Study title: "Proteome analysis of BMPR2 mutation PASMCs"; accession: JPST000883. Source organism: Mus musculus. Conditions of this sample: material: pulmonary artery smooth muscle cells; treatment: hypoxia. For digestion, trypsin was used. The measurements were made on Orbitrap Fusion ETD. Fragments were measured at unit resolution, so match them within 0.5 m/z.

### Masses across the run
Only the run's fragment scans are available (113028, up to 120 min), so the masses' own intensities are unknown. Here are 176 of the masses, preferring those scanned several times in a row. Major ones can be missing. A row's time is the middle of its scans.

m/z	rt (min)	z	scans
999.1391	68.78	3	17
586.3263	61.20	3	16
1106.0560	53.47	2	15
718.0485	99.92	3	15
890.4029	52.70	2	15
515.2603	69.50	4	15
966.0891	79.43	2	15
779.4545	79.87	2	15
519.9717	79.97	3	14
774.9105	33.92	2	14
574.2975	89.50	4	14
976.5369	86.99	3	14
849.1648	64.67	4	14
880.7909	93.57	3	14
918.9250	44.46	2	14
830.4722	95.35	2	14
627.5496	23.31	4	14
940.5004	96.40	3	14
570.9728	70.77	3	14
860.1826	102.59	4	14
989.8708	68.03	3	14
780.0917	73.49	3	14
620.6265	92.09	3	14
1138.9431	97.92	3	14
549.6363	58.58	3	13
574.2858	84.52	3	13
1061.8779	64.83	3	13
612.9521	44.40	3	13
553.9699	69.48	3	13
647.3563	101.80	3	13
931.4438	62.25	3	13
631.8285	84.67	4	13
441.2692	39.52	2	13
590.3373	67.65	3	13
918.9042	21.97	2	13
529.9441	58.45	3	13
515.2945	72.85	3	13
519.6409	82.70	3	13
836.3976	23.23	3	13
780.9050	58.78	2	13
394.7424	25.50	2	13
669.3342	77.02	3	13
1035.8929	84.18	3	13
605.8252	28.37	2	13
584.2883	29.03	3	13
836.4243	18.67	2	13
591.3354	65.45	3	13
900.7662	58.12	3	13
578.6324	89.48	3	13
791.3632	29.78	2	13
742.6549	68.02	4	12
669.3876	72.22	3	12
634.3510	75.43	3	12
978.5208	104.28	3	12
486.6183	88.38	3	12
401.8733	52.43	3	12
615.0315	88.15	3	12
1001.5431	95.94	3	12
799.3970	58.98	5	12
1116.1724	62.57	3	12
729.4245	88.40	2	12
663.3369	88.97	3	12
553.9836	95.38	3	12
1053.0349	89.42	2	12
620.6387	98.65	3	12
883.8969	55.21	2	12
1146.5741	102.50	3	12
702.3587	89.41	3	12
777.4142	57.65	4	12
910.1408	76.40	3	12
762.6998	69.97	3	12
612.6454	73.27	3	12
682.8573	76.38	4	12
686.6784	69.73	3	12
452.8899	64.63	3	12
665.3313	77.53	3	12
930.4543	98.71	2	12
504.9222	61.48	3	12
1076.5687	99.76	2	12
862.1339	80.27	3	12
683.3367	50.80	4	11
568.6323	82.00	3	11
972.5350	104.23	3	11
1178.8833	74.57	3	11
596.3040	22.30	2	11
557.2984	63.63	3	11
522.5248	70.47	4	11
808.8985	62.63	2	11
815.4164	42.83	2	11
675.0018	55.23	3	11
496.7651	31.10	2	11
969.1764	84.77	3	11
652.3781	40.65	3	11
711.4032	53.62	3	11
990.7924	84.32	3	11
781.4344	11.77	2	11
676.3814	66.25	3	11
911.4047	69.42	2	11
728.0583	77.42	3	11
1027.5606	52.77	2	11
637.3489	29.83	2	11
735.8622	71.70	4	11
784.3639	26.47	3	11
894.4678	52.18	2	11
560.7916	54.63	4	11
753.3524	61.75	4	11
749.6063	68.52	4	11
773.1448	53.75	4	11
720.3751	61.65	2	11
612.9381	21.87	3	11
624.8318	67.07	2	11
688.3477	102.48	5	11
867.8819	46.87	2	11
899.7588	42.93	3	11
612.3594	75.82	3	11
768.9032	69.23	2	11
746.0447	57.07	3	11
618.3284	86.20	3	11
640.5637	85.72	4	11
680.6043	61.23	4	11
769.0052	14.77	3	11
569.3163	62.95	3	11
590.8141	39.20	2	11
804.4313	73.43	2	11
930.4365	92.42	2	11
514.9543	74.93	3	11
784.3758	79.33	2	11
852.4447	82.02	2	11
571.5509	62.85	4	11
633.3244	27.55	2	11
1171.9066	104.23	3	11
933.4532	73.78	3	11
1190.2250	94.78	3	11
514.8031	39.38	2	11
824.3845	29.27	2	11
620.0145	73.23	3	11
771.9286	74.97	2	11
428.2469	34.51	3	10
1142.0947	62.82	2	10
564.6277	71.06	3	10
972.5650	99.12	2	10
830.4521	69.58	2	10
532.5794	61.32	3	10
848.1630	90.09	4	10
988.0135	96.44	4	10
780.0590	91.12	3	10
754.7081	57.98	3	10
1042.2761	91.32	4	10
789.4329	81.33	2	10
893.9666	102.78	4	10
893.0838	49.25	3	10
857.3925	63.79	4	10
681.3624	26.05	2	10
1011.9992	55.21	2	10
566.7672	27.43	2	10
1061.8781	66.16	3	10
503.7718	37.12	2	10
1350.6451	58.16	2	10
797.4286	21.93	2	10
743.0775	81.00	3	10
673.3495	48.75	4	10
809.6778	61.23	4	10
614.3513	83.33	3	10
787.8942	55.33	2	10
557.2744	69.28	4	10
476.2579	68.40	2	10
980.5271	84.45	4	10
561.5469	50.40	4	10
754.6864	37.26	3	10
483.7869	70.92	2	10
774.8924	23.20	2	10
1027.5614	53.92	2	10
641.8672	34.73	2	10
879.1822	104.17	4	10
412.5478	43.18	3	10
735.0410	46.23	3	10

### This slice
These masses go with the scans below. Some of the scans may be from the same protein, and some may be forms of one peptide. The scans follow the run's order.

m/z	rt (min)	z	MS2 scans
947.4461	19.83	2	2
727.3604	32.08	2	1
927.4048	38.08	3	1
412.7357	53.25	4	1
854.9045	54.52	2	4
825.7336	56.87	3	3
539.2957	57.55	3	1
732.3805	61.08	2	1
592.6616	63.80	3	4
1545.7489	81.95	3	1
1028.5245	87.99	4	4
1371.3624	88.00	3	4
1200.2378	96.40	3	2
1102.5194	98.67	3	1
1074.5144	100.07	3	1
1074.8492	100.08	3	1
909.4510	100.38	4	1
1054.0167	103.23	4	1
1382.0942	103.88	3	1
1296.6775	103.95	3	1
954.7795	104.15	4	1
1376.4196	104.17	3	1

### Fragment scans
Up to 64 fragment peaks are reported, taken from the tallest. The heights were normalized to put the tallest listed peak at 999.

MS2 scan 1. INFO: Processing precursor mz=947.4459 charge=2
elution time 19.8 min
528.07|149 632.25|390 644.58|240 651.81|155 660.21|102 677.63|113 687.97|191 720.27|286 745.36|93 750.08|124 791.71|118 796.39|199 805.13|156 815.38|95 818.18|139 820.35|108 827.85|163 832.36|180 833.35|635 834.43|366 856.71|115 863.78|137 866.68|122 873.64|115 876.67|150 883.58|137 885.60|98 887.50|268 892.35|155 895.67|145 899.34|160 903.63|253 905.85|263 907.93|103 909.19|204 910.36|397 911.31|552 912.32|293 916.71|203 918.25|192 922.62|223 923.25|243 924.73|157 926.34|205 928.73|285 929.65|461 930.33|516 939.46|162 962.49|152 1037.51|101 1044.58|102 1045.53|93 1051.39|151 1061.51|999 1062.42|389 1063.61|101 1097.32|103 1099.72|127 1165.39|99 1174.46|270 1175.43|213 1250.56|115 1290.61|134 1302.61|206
Suggested sequence: SC[Carbamidomethyl]SQEKIPEDGSLNTTK (90%)
Source protein: TGF-beta receptor type-2 (Tgfbr2, Q62312)
Peak annotations:
1061.51 → y(10)
1302.61 → y(12)
651.81 → y(12)^2
833.35 → b(7)
930.33 → b(8)
720.27 → b(6) or y(7)
1174.46 → b(10) or y(11)
834.43 → b(7) isotope
1062.42 → y(10) isotope

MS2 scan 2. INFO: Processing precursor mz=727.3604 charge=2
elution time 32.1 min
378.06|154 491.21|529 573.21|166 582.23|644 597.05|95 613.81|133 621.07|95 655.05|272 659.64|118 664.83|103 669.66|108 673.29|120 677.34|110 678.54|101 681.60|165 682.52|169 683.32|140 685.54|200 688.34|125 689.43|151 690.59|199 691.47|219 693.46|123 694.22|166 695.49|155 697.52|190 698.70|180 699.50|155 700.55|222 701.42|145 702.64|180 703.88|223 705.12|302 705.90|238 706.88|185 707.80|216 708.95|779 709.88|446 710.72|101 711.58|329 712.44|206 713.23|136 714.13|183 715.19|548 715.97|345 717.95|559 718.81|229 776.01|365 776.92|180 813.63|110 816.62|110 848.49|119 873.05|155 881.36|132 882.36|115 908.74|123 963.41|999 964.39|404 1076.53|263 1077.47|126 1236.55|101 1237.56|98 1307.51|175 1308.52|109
Suggested sequence: TLSRDQFDIC[Carbamidomethyl]AK (99%)
Source protein: Solute carrier family 12 member 4 (Slc12a4, Q9JIS8)
Peak annotations:
378.06 → y(3)
491.21 → y(4)
881.36 → y(7)
573.21 → b(5)
848.49 → b(7)
963.41 → b(8)
1076.53 → b(9)
1236.55 → b(10)
1307.51 → b(11)
717.95 → p-H2O^2
964.39 → b(8) isotope
1077.47 → b(9) isotope
1237.56 → b(10) isotope
1308.52 → b(11) isotope

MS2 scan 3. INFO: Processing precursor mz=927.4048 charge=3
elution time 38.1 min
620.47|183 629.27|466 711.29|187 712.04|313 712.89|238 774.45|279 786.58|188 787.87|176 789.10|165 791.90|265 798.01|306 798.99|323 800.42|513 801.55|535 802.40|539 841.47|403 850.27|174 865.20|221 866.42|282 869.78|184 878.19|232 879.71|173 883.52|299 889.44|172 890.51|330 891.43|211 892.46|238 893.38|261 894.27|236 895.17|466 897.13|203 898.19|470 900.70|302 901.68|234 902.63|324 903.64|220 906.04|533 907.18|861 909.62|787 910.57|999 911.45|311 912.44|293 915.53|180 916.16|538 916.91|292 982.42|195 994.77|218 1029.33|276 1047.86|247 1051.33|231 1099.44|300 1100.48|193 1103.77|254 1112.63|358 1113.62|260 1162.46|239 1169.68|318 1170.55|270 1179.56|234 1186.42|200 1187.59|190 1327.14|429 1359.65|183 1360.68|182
Suggested sequence: no peptide assigned

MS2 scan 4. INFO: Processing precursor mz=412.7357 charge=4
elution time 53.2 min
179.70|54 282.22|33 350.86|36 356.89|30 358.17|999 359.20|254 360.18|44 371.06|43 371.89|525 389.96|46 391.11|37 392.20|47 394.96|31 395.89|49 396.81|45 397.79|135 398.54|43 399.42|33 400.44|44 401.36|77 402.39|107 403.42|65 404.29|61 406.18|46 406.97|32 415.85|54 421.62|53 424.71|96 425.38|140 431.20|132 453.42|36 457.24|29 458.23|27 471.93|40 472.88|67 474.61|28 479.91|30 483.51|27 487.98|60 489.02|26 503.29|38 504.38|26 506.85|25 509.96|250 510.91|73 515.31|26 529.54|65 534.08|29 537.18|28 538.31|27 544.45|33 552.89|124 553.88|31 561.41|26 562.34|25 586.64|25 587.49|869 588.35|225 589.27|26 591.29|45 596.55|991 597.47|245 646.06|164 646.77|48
Suggested sequence: SKLDFLRPFSVPNK (99%)
Source protein: Proteasome subunit beta type-7 (Psmb7, P70195)
Peak annotations:
358.17 → y(3)
457.24 → y(4)
402.39 → y(10)^3
591.29 → b(5)
552.89 → b(9)^2
596.55 → b(10)^2
646.06 → b(11)^2
587.49 → b(10)-H2O^2
431.20 → b(11)^3 or b(7)^2
359.20 → y(3) isotope

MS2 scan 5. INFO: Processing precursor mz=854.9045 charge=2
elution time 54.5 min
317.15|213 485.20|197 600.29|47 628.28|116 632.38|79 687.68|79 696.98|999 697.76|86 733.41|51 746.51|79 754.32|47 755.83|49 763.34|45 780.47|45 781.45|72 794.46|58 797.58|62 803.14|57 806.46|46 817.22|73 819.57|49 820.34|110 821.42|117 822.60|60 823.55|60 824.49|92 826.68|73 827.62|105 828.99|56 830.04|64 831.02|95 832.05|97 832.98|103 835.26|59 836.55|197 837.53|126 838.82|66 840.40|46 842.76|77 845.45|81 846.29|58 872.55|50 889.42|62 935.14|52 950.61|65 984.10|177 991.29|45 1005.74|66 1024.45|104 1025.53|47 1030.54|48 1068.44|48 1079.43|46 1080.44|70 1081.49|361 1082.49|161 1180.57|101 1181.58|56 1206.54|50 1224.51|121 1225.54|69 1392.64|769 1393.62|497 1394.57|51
Suggested sequence: C[Carbamidomethyl]GVPDVGGFSTFPGSPK (99%)
Source protein: Stromelysin-1 (Mmp3, P28862) (or a close relative)
Peak annotations:
485.20 → y(5)
632.38 → y(6)
733.41 → y(7)
820.34 → y(8)
1024.45 → y(10)
1081.49 → y(11)
1180.57 → y(12)
1392.64 → y(14)
696.98 → y(14)^2
746.51 → y(15)^2
317.15 → b(3)
628.28 → b(6)
889.42 → b(9)
1224.51 → b(12)
1206.54 → b(12)-H2O
600.29 → a(6)
1025.53 → y(10) isotope
1082.49 → y(11) isotope
1181.58 → y(12) isotope
1225.54 → b(12) isotope
1393.62 → y(14) isotope

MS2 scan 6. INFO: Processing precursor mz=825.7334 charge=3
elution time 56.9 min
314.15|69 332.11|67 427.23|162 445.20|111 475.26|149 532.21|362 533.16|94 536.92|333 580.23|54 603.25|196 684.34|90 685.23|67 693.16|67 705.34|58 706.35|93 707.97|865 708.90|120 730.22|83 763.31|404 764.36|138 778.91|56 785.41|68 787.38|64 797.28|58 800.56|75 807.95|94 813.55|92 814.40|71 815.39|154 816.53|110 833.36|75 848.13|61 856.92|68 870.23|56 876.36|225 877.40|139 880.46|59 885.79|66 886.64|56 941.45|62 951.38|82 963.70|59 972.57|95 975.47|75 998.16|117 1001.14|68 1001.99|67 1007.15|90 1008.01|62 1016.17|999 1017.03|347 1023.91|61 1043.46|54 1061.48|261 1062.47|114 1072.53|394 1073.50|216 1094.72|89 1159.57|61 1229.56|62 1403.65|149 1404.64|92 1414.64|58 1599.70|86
Suggested sequence: VMTIPYQPMPASSPVIC[Carbamidomethyl]AGGQDR (99%)
Source protein: Poly(rC)-binding protein 1 (Pcbp1, P60335)
Peak annotations:
475.26 → y(4)
532.21 → y(5)
603.25 → y(6)
763.31 → y(7)
876.36 → y(8)
975.47 → y(9)
1072.53 → y(10)
536.92 → y(10)^2
1159.57 → y(11)
580.23 → y(11)^2
1414.64 → y(14)
707.97 → y(14)^2
885.79 → y(17)^2
1016.17 → y(19)^2
332.11 → b(3)
445.20 → b(4)
705.34 → b(6)
833.36 → b(7)
1061.48 → b(9)
1229.56 → b(11)
1403.65 → b(13)
1599.70 → b(15)
800.56 → b(15)^2
856.92 → b(16)^2
972.57 → b(18)^2
1001.14 → b(19)^2
1007.15 → y(19)-H2O^2
314.15 → b(3)-H2O
427.23 → b(4)-H2O
815.39 → b(7)-H2O
1043.46 → b(9)-H2O
848.13 → b(16)-H2O^2
533.16 → y(5) isotope
764.36 → y(7) isotope
877.40 → y(8) isotope
1062.47 → b(9) isotope
1073.50 → y(10) isotope
1404.64 → b(13) isotope

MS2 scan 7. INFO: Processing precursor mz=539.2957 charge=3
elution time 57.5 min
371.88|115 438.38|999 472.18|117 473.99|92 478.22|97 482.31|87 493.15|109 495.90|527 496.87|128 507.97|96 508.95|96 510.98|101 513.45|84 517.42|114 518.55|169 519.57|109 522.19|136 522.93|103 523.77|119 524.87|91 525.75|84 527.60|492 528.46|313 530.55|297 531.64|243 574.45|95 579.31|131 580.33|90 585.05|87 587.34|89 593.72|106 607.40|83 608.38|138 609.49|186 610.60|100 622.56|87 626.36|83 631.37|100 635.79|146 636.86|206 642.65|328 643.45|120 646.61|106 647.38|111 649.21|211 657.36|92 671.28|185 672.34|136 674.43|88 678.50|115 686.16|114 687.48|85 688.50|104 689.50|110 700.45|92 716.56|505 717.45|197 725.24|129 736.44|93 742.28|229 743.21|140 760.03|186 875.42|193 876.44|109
Suggested sequence: AITIAGVPQSVTECVK (85%); something unlisted (15%)
Source protein: Poly(rC)-binding protein 1 (Pcbp1, P60335)
Peak annotations:
478.22 → y(4)
579.31 → y(5)
678.50 → y(6)
495.90 → y(9)^2
609.49 → y(12)^2
716.56 → y(14)^2
626.36 → b(7)
438.38 → y(8)-H2O^2

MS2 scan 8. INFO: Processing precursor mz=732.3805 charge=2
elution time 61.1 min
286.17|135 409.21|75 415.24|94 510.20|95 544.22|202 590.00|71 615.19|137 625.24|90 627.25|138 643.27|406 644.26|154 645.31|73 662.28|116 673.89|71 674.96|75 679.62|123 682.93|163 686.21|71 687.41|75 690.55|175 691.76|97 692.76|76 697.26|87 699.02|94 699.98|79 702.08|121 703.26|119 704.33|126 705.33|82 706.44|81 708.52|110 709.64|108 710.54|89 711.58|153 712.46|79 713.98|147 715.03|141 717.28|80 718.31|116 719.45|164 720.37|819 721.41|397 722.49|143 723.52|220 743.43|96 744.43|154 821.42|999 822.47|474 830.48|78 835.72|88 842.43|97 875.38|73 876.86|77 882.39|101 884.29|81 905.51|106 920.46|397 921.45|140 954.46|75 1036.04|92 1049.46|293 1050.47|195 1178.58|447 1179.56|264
Suggested sequence: VWEEVTPLTFSR (99%)
Source protein: Stromelysin-1 (Mmp3, P28862) (or a close relative)
Peak annotations:
409.21 → y(3)
510.20 → y(4)
720.37 → y(6)
821.42 → y(7)
920.46 → y(8)
1049.46 → y(9)
1178.58 → y(10)
590.00 → y(10)^2
682.93 → y(11)^2
286.17 → b(2)
415.24 → b(3)
544.22 → b(4)
643.27 → b(5)
744.43 → b(6)
954.46 → b(8)
673.89 → y(11)-H2O^2
625.24 → b(5)-H2O
615.19 → a(5)
723.52 → p-H2O^2
644.26 → b(5) isotope
721.41 → y(6) isotope
822.47 → y(7) isotope
921.45 → y(8) isotope
1050.47 → y(9) isotope
1179.56 → y(10) isotope

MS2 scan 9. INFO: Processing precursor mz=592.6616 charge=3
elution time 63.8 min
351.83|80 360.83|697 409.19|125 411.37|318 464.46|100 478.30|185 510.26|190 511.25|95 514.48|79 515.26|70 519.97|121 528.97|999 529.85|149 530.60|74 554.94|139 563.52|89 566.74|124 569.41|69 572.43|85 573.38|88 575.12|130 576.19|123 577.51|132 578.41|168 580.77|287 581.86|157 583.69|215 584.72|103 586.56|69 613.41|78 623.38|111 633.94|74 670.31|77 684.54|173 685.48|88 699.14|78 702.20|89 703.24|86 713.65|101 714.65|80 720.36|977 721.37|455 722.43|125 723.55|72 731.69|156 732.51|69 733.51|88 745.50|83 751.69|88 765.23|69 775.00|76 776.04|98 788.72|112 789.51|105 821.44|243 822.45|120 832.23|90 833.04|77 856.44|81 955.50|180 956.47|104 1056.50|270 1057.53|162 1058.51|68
Against scan 8, this peptide measures about 312.22 Da heavier. Shared peaks include scan 8's y(3), y(4), y(6) and y(7). Shifted by that mass: scan 8's b(4) to 856.44 (b(7) here), b(5) to 955.50 (b(8) here), b(6) to 1056.50 (b(9) here).
Suggested sequence: ALKVWEEVTPLTFSR (99%)
Source protein: Stromelysin-1 (Mmp3, P28862) (or a close relative)
Peak annotations:
409.19 → y(3)
510.26 → y(4)
623.38 → y(5)
720.36 → y(6)
360.83 → y(6)^2
821.44 → y(7)
411.37 → y(7)^2
856.44 → b(7)
955.50 → b(8)
478.30 → b(8)^2
1056.50 → b(9)
528.97 → b(9)^2
577.51 → b(10)^2
633.94 → b(11)^2
684.54 → b(12)^2
721.37 → y(6) isotope
822.45 → y(7) isotope
956.47 → b(8) isotope
1057.53 → b(9) isotope

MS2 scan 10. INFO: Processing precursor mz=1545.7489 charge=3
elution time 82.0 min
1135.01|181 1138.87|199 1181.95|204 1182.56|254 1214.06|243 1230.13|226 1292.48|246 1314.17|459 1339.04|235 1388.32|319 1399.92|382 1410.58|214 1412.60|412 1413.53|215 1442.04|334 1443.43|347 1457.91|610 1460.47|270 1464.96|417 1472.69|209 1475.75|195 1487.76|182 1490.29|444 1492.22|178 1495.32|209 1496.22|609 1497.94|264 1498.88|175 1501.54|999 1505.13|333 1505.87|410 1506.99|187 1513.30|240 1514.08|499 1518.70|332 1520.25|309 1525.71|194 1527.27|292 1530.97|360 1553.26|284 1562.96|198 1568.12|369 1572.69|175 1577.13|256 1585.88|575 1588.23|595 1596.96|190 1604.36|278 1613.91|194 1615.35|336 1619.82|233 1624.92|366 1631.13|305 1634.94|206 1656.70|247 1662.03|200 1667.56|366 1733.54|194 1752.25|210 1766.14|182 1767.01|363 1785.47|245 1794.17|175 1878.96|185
Suggested sequence: unknown

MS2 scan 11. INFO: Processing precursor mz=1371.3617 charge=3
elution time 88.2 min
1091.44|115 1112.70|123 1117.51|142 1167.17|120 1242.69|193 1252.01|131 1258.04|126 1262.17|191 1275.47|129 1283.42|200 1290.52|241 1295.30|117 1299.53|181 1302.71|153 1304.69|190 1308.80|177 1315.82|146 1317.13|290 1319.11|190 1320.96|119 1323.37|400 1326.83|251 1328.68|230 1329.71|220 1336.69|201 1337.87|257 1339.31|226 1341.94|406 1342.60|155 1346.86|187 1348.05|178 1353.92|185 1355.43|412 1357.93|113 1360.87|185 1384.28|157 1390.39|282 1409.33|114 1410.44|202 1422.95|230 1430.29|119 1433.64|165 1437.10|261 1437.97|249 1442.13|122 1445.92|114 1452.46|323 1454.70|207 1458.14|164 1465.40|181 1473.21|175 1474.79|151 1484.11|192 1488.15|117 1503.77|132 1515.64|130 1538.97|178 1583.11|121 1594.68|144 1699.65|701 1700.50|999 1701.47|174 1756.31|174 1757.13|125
Suggested sequence: unassigned

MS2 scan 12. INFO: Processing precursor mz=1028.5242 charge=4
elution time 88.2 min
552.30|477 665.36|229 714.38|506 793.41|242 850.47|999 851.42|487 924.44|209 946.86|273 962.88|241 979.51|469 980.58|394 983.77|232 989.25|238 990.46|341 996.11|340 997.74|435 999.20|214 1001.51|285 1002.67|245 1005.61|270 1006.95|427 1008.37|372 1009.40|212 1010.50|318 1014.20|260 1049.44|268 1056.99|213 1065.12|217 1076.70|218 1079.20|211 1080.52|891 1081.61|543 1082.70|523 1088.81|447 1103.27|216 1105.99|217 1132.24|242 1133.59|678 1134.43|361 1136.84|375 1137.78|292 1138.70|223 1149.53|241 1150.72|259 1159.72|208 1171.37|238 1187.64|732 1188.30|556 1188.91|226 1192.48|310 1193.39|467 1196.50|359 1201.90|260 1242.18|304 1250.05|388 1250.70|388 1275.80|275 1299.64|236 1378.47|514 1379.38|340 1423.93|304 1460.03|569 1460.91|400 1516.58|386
Suggested sequence: NGSITQIPILTMPNDDITHPIPDLTGYITEGQIYVDR (90%)
Source protein: V-type proton ATPase subunit B, brain isoform (Atp6v1b2, P62814)
Peak annotations:
552.30 → y(4)
665.36 → y(5)
793.41 → y(6)
850.47 → y(7)
979.51 → y(8)
1080.52 → y(9)
1133.59 → y(30)^3
714.38 → b(7)
924.44 → b(9)
962.88 → b(18)^2
1136.84 → b(21)^2
1299.64 → b(24)^2
1378.47 → b(26)^2
1460.03 → b(27)^2
1516.58 → b(28)^2
851.42 → y(7) isotope
1081.61 → y(9) isotope

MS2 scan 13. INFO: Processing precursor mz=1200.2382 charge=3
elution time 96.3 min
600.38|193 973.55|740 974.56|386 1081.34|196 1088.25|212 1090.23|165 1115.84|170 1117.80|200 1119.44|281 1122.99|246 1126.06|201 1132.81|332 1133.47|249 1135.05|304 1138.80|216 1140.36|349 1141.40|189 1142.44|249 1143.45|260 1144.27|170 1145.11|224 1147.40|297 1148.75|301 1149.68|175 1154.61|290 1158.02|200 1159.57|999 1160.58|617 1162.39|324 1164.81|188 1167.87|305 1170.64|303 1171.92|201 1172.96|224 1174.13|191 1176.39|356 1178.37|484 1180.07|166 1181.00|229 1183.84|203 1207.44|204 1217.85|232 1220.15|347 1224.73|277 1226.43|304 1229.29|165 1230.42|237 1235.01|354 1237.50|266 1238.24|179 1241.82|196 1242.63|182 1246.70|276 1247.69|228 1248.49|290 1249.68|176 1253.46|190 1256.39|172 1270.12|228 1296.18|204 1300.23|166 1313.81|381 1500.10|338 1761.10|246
Suggested sequence: TSEYHDIMYPAWTFWEGGPAVWPLYPTGLGR at M+1 (90%)
Source protein: Protein O-glucosyltransferase 1 (Poglut1, Q8BYB9)
Peak annotations:
600.38 → y(6)
973.55 → y(9)
1159.57 → y(10)
1181.00 → y(21)^2
1140.36 → b(9)
1237.50 → b(10)
1135.05 → b(19)^2
1170.64 → b(20)^2
1220.15 → b(21)^2
1500.10 → b(25)^2
1126.06 → b(19)-H2O^2
974.56 → y(9) isotope
1141.40 → b(9) isotope
1160.58 → y(10) isotope

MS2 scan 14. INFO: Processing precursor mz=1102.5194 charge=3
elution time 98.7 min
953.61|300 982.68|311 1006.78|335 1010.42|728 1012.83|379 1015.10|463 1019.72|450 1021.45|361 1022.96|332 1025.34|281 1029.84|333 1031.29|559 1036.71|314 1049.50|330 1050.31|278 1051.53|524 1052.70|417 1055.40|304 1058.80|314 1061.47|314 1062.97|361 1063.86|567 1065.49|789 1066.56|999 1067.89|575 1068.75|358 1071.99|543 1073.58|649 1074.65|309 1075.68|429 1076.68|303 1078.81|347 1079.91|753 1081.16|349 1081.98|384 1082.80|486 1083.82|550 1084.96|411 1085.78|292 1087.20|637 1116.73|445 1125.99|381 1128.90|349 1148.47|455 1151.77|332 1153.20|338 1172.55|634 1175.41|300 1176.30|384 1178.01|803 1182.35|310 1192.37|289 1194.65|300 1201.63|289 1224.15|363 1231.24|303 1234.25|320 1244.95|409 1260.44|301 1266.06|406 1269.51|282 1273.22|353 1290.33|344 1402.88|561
Suggested sequence: GSQFIINHLQMDDITC[Carbamidomethyl]YWENLLTDYSK at M+1 (30%); something unlisted (70%)
Source protein: Protein O-glucosyltransferase 1 (Poglut1, Q8BYB9), if the peptide is right
Peak annotations:
953.61 → y(8)
1273.22 → y(20)^2
1269.51 → b(11)
1290.33 → b(21)^2

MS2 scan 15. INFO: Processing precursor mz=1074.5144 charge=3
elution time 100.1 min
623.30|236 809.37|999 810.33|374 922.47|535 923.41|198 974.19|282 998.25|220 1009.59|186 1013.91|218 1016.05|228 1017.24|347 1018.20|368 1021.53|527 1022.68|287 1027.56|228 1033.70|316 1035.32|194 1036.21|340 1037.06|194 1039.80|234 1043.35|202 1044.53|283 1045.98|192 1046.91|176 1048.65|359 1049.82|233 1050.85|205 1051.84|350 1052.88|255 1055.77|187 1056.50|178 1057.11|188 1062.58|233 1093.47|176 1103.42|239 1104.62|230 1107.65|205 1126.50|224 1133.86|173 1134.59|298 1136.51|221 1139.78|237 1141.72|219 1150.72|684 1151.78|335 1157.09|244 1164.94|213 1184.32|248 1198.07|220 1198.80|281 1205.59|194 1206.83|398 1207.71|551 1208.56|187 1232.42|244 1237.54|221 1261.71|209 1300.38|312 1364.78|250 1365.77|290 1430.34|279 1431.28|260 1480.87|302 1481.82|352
Suggested sequence: MNLENVESFKQTDVYSMALVLWEMTSR (90%)
Source protein: TGF-beta receptor type-2 (Tgfbr2, Q62312)
Peak annotations:
623.30 → y(5)
809.37 → y(6)
922.47 → y(7)
1021.53 → y(8)
1134.59 → y(9)
1205.59 → y(10)
1044.53 → b(18)^2
1150.72 → b(20)^2
1300.38 → b(22)^2
1364.78 → b(23)^2
1430.34 → b(24)^2
1480.87 → b(25)^2
1141.72 → b(20)-H2O^2
810.33 → y(6) isotope
923.41 → y(7) isotope
1022.68 → y(8) isotope

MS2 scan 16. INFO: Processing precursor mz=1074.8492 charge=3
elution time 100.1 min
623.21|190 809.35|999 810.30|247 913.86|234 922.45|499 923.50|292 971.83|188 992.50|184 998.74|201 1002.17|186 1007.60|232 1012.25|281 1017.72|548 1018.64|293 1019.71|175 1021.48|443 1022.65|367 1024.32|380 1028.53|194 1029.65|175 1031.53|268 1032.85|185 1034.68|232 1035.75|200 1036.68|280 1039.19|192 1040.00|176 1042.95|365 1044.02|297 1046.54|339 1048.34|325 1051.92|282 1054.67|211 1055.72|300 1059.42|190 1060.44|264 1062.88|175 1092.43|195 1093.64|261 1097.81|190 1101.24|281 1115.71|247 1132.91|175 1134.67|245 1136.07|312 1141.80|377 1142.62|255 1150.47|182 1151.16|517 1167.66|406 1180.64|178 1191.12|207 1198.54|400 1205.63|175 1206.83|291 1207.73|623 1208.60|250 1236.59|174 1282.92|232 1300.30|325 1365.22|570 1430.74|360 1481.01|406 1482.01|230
Suggested sequence: MNLENVESFKQTDVYSMALVLWEMTSR at M+1 (35%); MN[Deamidated]LENVESFKQTDVYSMALVLWEMTSR (25%); MNLEN[Deamidated]VESFKQTDVYSMALVLWEMTSR (20%); MNLENVESFKQ[Deamidated]TDVYSMALVLWEMTSR (10%)
Deamidation and a 13C precursor both add about 1 Da.
Source protein: TGF-beta receptor type-2 (Tgfbr2, Q62312)
Peak annotations, taking the likeliest candidate:
623.21 → y(5)
809.35 → y(6)
922.45 → y(7)
1021.48 → y(8)
1134.67 → y(9)
1205.63 → y(10)
1101.24 → b(19)^2
1150.47 → b(20)^2
1300.30 → b(22)^2
1481.01 → b(25)^2
1046.54 → b(9)-H2O
810.30 → y(6) isotope
923.50 → y(7) isotope
1022.65 → y(8) isotope

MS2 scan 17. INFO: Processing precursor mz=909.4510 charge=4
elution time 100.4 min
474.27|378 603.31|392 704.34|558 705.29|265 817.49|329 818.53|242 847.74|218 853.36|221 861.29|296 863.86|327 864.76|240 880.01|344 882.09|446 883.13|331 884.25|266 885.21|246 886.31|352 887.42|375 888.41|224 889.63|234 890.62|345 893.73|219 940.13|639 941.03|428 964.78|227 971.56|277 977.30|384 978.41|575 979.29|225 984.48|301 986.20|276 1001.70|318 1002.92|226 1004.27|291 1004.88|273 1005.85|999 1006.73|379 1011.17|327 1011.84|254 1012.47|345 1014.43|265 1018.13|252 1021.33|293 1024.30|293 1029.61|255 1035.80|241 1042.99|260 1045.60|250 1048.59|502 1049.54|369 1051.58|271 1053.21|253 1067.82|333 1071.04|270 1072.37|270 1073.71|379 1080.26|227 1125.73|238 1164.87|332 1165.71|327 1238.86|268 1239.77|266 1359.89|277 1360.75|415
Suggested sequence: LVLLNMPGPPKNSEGDENYMEFLEVLTEGLER at M+1 (65%); LVLLNMPGPPKN[Deamidated]SEGDENYMEFLEVLTEGLER (10%); LVLLN[Deamidated]MPGPPKNSEGDENYMEFLEVLTEGLER (5%); something unlisted (20%)
Deamidation and a 13C precursor both add about 1 Da.
Source protein: Solute carrier family 12 member 4 (Slc12a4, Q9JIS8)
Peak annotations, taking the likeliest candidate:
474.27 → y(4)
603.31 → y(5)
704.34 → y(6)
817.49 → y(7)
1045.60 → y(9)
1072.37 → y(18)^2
984.48 → y(26)^3
1164.87 → b(21)^2
1238.86 → b(22)^2
1359.89 → b(24)^2
705.29 → y(6) isotope

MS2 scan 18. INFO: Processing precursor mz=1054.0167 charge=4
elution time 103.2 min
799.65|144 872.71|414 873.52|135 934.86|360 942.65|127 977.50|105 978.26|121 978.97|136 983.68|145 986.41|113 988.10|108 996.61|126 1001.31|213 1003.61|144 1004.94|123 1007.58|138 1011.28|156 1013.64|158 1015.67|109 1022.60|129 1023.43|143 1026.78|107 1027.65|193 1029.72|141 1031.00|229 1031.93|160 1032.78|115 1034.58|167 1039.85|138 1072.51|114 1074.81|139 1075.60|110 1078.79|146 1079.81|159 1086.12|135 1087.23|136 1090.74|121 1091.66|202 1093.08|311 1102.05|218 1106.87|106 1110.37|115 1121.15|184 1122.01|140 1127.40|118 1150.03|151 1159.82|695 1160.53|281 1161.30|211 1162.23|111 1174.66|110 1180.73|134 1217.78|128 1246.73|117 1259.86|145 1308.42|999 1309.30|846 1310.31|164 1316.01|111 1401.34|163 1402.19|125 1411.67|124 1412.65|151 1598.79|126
Suggested sequence: TPEPEFYLISSFWPSLPSNMDAAYEVTNRDTVFIFK at M+1 (60%); something unlisted (40%)
Source protein: Stromelysin-1 (Mmp3, P28862), if the peptide is right
Peak annotations:
1159.82 → y(20)^2
1259.86 → y(22)^2
1308.42 → y(23)^2
872.71 → y(23)^3
1401.34 → y(24)^2
934.86 → y(24)^3
977.50 → b(8)
1090.74 → b(9)
1411.67 → b(12)
1007.58 → y(8)-H2O
1072.51 → b(9)-H2O

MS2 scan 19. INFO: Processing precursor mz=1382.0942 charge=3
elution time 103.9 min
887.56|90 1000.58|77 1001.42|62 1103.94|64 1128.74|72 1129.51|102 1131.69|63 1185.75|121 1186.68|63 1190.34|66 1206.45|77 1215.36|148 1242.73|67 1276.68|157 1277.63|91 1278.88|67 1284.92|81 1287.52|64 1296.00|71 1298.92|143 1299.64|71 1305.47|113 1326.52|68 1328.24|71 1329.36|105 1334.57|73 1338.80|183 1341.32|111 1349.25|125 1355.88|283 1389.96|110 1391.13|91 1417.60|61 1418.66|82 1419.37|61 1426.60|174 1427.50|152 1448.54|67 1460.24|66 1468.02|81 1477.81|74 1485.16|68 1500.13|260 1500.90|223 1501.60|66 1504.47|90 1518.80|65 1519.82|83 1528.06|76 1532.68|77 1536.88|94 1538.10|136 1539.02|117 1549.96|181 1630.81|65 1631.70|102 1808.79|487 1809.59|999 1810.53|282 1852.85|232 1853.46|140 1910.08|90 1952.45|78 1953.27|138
Suggested sequence: QLSLSPEEYVFAALNLYTDIINIFLYILTIIGRAKE (90%)
Source protein: Protein lifeguard 1 (Grina, Q9ESF4)
Peak annotations:
887.56 → y(8)
1000.58 → y(9)
1276.68 → y(11)
1389.96 → y(12)
1536.88 → y(13)
1103.94 → y(19)^2
1298.92 → y(22)^2
1426.60 → y(25)^2
1500.13 → y(26)^2
1630.81 → y(28)^2
1808.79 → y(31)^2
1519.82 → y(13)-NH3
1129.51 → b(10)-NH3
1418.66 → b(13)-NH3
1001.42 → y(9) isotope
1277.63 → y(11) isotope

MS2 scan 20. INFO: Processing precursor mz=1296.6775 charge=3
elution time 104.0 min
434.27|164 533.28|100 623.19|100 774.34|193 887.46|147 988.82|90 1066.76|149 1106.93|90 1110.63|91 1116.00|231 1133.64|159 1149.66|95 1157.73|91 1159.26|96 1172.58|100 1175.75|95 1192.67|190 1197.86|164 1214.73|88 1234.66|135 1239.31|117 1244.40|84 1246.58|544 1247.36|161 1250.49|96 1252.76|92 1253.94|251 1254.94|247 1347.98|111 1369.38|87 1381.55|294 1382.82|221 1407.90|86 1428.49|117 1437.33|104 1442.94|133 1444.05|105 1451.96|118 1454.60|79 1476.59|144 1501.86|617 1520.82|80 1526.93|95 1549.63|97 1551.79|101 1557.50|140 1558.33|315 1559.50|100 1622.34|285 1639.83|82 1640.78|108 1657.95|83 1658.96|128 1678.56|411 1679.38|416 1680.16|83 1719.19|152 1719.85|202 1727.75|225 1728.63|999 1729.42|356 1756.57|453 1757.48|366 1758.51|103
Suggested sequence: HTISPEDYITGALQIYTDIVYIFTFVLQLVGSRD (90%)
Source protein: Protein lifeguard 3 (Tmbim1, Q8BJZ3)
Peak annotations:
434.27 → y(4)
533.28 → y(5)
774.34 → y(7)
887.46 → y(8)
1133.64 → y(10)
1234.66 → y(11)
1381.55 → y(12)
1657.95 → y(14)
1066.76 → b(19)^2
1197.86 → b(21)^2
1253.94 → b(22)^2
1451.96 → b(25)^2
1678.56 → b(29)^2
1727.75 → b(30)^2
1756.57 → b(31)^2
1640.78 → y(14)-NH3
1407.90 → y(25)-H2O^2
1369.38 → b(24)-H2O^2
1116.00 → b(20)^2 or y(19)-H2O^2
1639.83 → b(15) or y(14)-H2O

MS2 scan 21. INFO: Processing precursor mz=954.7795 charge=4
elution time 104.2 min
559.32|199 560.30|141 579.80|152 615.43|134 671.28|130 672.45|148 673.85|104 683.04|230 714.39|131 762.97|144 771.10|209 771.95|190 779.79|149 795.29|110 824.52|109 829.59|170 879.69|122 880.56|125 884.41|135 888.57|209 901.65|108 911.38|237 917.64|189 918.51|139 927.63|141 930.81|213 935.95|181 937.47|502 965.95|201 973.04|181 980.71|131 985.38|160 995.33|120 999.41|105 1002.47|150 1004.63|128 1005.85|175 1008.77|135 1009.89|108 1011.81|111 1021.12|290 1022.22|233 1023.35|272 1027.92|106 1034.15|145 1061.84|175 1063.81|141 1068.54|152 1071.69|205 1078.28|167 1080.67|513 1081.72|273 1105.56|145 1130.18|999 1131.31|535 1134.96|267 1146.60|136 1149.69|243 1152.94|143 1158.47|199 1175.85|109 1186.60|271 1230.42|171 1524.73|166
Relative to scan 19, the neutral mass is about 328.17 Da lighter. Shifted by that mass: that scan's y(8) to 559.32 (y(5) here), y(9) to 672.45 (y(6) here), y(12) to 1061.84 (y(9) here).
Suggested sequence: QLSLSPEEYVFAALNLYTDIINIFLYILTIIGR (90%)
Source protein: Protein lifeguard 1 (Grina, Q9ESF4)
Peak annotations:
559.32 → y(5)
672.45 → y(6)
1061.84 → y(9)
884.41 → b(8)
1146.60 → b(10)
888.57 → b(16)^2
1134.96 → y(19)^2 or b(20)^2

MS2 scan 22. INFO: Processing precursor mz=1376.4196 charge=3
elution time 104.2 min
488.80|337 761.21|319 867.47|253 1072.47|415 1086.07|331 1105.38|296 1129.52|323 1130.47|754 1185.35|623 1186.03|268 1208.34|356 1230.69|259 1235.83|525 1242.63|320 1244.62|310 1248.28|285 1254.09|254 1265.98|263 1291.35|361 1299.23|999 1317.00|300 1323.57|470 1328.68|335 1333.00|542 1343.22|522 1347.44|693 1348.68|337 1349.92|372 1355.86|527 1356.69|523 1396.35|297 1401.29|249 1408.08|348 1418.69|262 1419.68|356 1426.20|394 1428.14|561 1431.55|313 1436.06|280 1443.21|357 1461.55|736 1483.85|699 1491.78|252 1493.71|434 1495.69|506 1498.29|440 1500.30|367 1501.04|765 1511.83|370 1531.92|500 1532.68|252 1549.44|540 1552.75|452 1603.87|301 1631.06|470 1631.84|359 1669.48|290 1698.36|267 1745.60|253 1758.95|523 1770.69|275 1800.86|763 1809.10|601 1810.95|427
Compared with scan 19, the neutral mass is about 17.02 Da lighter. The peaks in common include scan 19's y(22)^2, y(26)^2 and y(28)^2.
Suggested sequence: [Gln->pyro-Glu]-QLSLSPEEYVFAALNLYTDIINIFLYILTIIGRAKE (60%); something unlisted (40%)
Source protein: Protein lifeguard 1 (Grina, Q9ESF4), if the peptide is right
Peak annotations:
1185.35 → y(20)^2
1299.23 → y(22)^2
1500.30 → y(26)^2
1549.44 → y(27)^2
1631.06 → y(28)^2
867.47 → b(8)
1129.52 → b(10)
1418.69 → b(13)
1531.92 → b(14)
1758.95 → b(16)
1230.69 → b(22)-H2O^2
1426.20 → b(25)^2 or y(25)^2

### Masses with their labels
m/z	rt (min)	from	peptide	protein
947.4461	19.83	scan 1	SC[Carbamidomethyl]SQEKIPEDGSLNTTK	Tgfbr2
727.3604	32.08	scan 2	TLSRDQFDIC[Carbamidomethyl]AK	Slc12a4
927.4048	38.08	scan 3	unknown	-
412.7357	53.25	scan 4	SKLDFLRPFSVPNK	Psmb7
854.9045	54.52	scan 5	C[Carbamidomethyl]GVPDVGGFSTFPGSPK	Mmp3 (or a close relative)
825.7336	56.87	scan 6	VMTIPYQPMPASSPVIC[Carbamidomethyl]AGGQDR	Pcbp1
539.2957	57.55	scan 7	AITIAGVPQSVTECVK	Pcbp1
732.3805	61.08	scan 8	VWEEVTPLTFSR	Mmp3 (or a close relative)
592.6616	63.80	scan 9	ALKVWEEVTPLTFSR	Mmp3 (or a close relative)
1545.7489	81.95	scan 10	unknown	-
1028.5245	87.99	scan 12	NGSITQIPILTMPNDDITHPIPDLTGYITEGQIYVDR	Atp6v1b2
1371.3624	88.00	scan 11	unknown	-
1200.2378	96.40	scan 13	TSEYHDIMYPAWTFWEGGPAVWPLYPTGLGR at M+1	Poglut1
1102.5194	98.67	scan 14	GSQFIINHLQMDDITC[Carbamidomethyl]YWENLLTDYSK at M+1 (only a guess)	Poglut1, if the peptide is right
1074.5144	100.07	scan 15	MNLENVESFKQTDVYSMALVLWEMTSR	Tgfbr2
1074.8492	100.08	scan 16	MNLENVESFKQTDVYSMALVLWEMTSR at M+1 (uncertain)	Tgfbr2
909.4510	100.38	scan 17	LVLLNMPGPPKNSEGDENYMEFLEVLTEGLER at M+1 (uncertain)	Slc12a4
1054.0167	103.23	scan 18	TPEPEFYLISSFWPSLPSNMDAAYEVTNRDTVFIFK at M+1 (uncertain)	Mmp3, if the peptide is right
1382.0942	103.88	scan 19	QLSLSPEEYVFAALNLYTDIINIFLYILTIIGRAKE	Grina
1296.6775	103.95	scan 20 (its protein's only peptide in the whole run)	HTISPEDYITGALQIYTDIVYIFTFVLQLVGSRD	Tmbim1 (rests on one peptide)
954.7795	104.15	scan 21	QLSLSPEEYVFAALNLYTDIINIFLYILTIIGR	Grina
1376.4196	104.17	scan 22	[Gln->pyro-Glu]-QLSLSPEEYVFAALNLYTDIINIFLYILTIIGRAKE (uncertain)	Grina, if the peptide is right

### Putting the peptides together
- Scans 1, 15 and 16: 2 peptides of TGF-beta receptor type-2 (Tgfbr2, Q62312). These scans cover residues 434-460 and 551-567 of its 567 residues.
- Scans 2 and 17: 2 peptides of Solute carrier family 12 member 4 (Slc12a4, Q9JIS8). These scans cover residues 314-325 and 1038-1069 of its 1085 residues.
- Scans 5, 8 and 9: 3 peptides of Stromelysin-1 (Mmp3, P28862). These scans cover residues 92-108 and 137-151 of its 477 residues. Each could also come from a close relative. Scan 18 may belong here too.
- Scans 6 and 7: 2 peptides of Poly(rC)-binding protein 1 (Pcbp1, P60335). These scans cover residues 145-160 and 178-200 of its 356 residues.
- Scans 19 and 21: 2 peptides of Protein lifeguard 1 (Grina, Q9ESF4). These scans cover residues 310-345 of its 345 residues. Scan 22 may belong here too.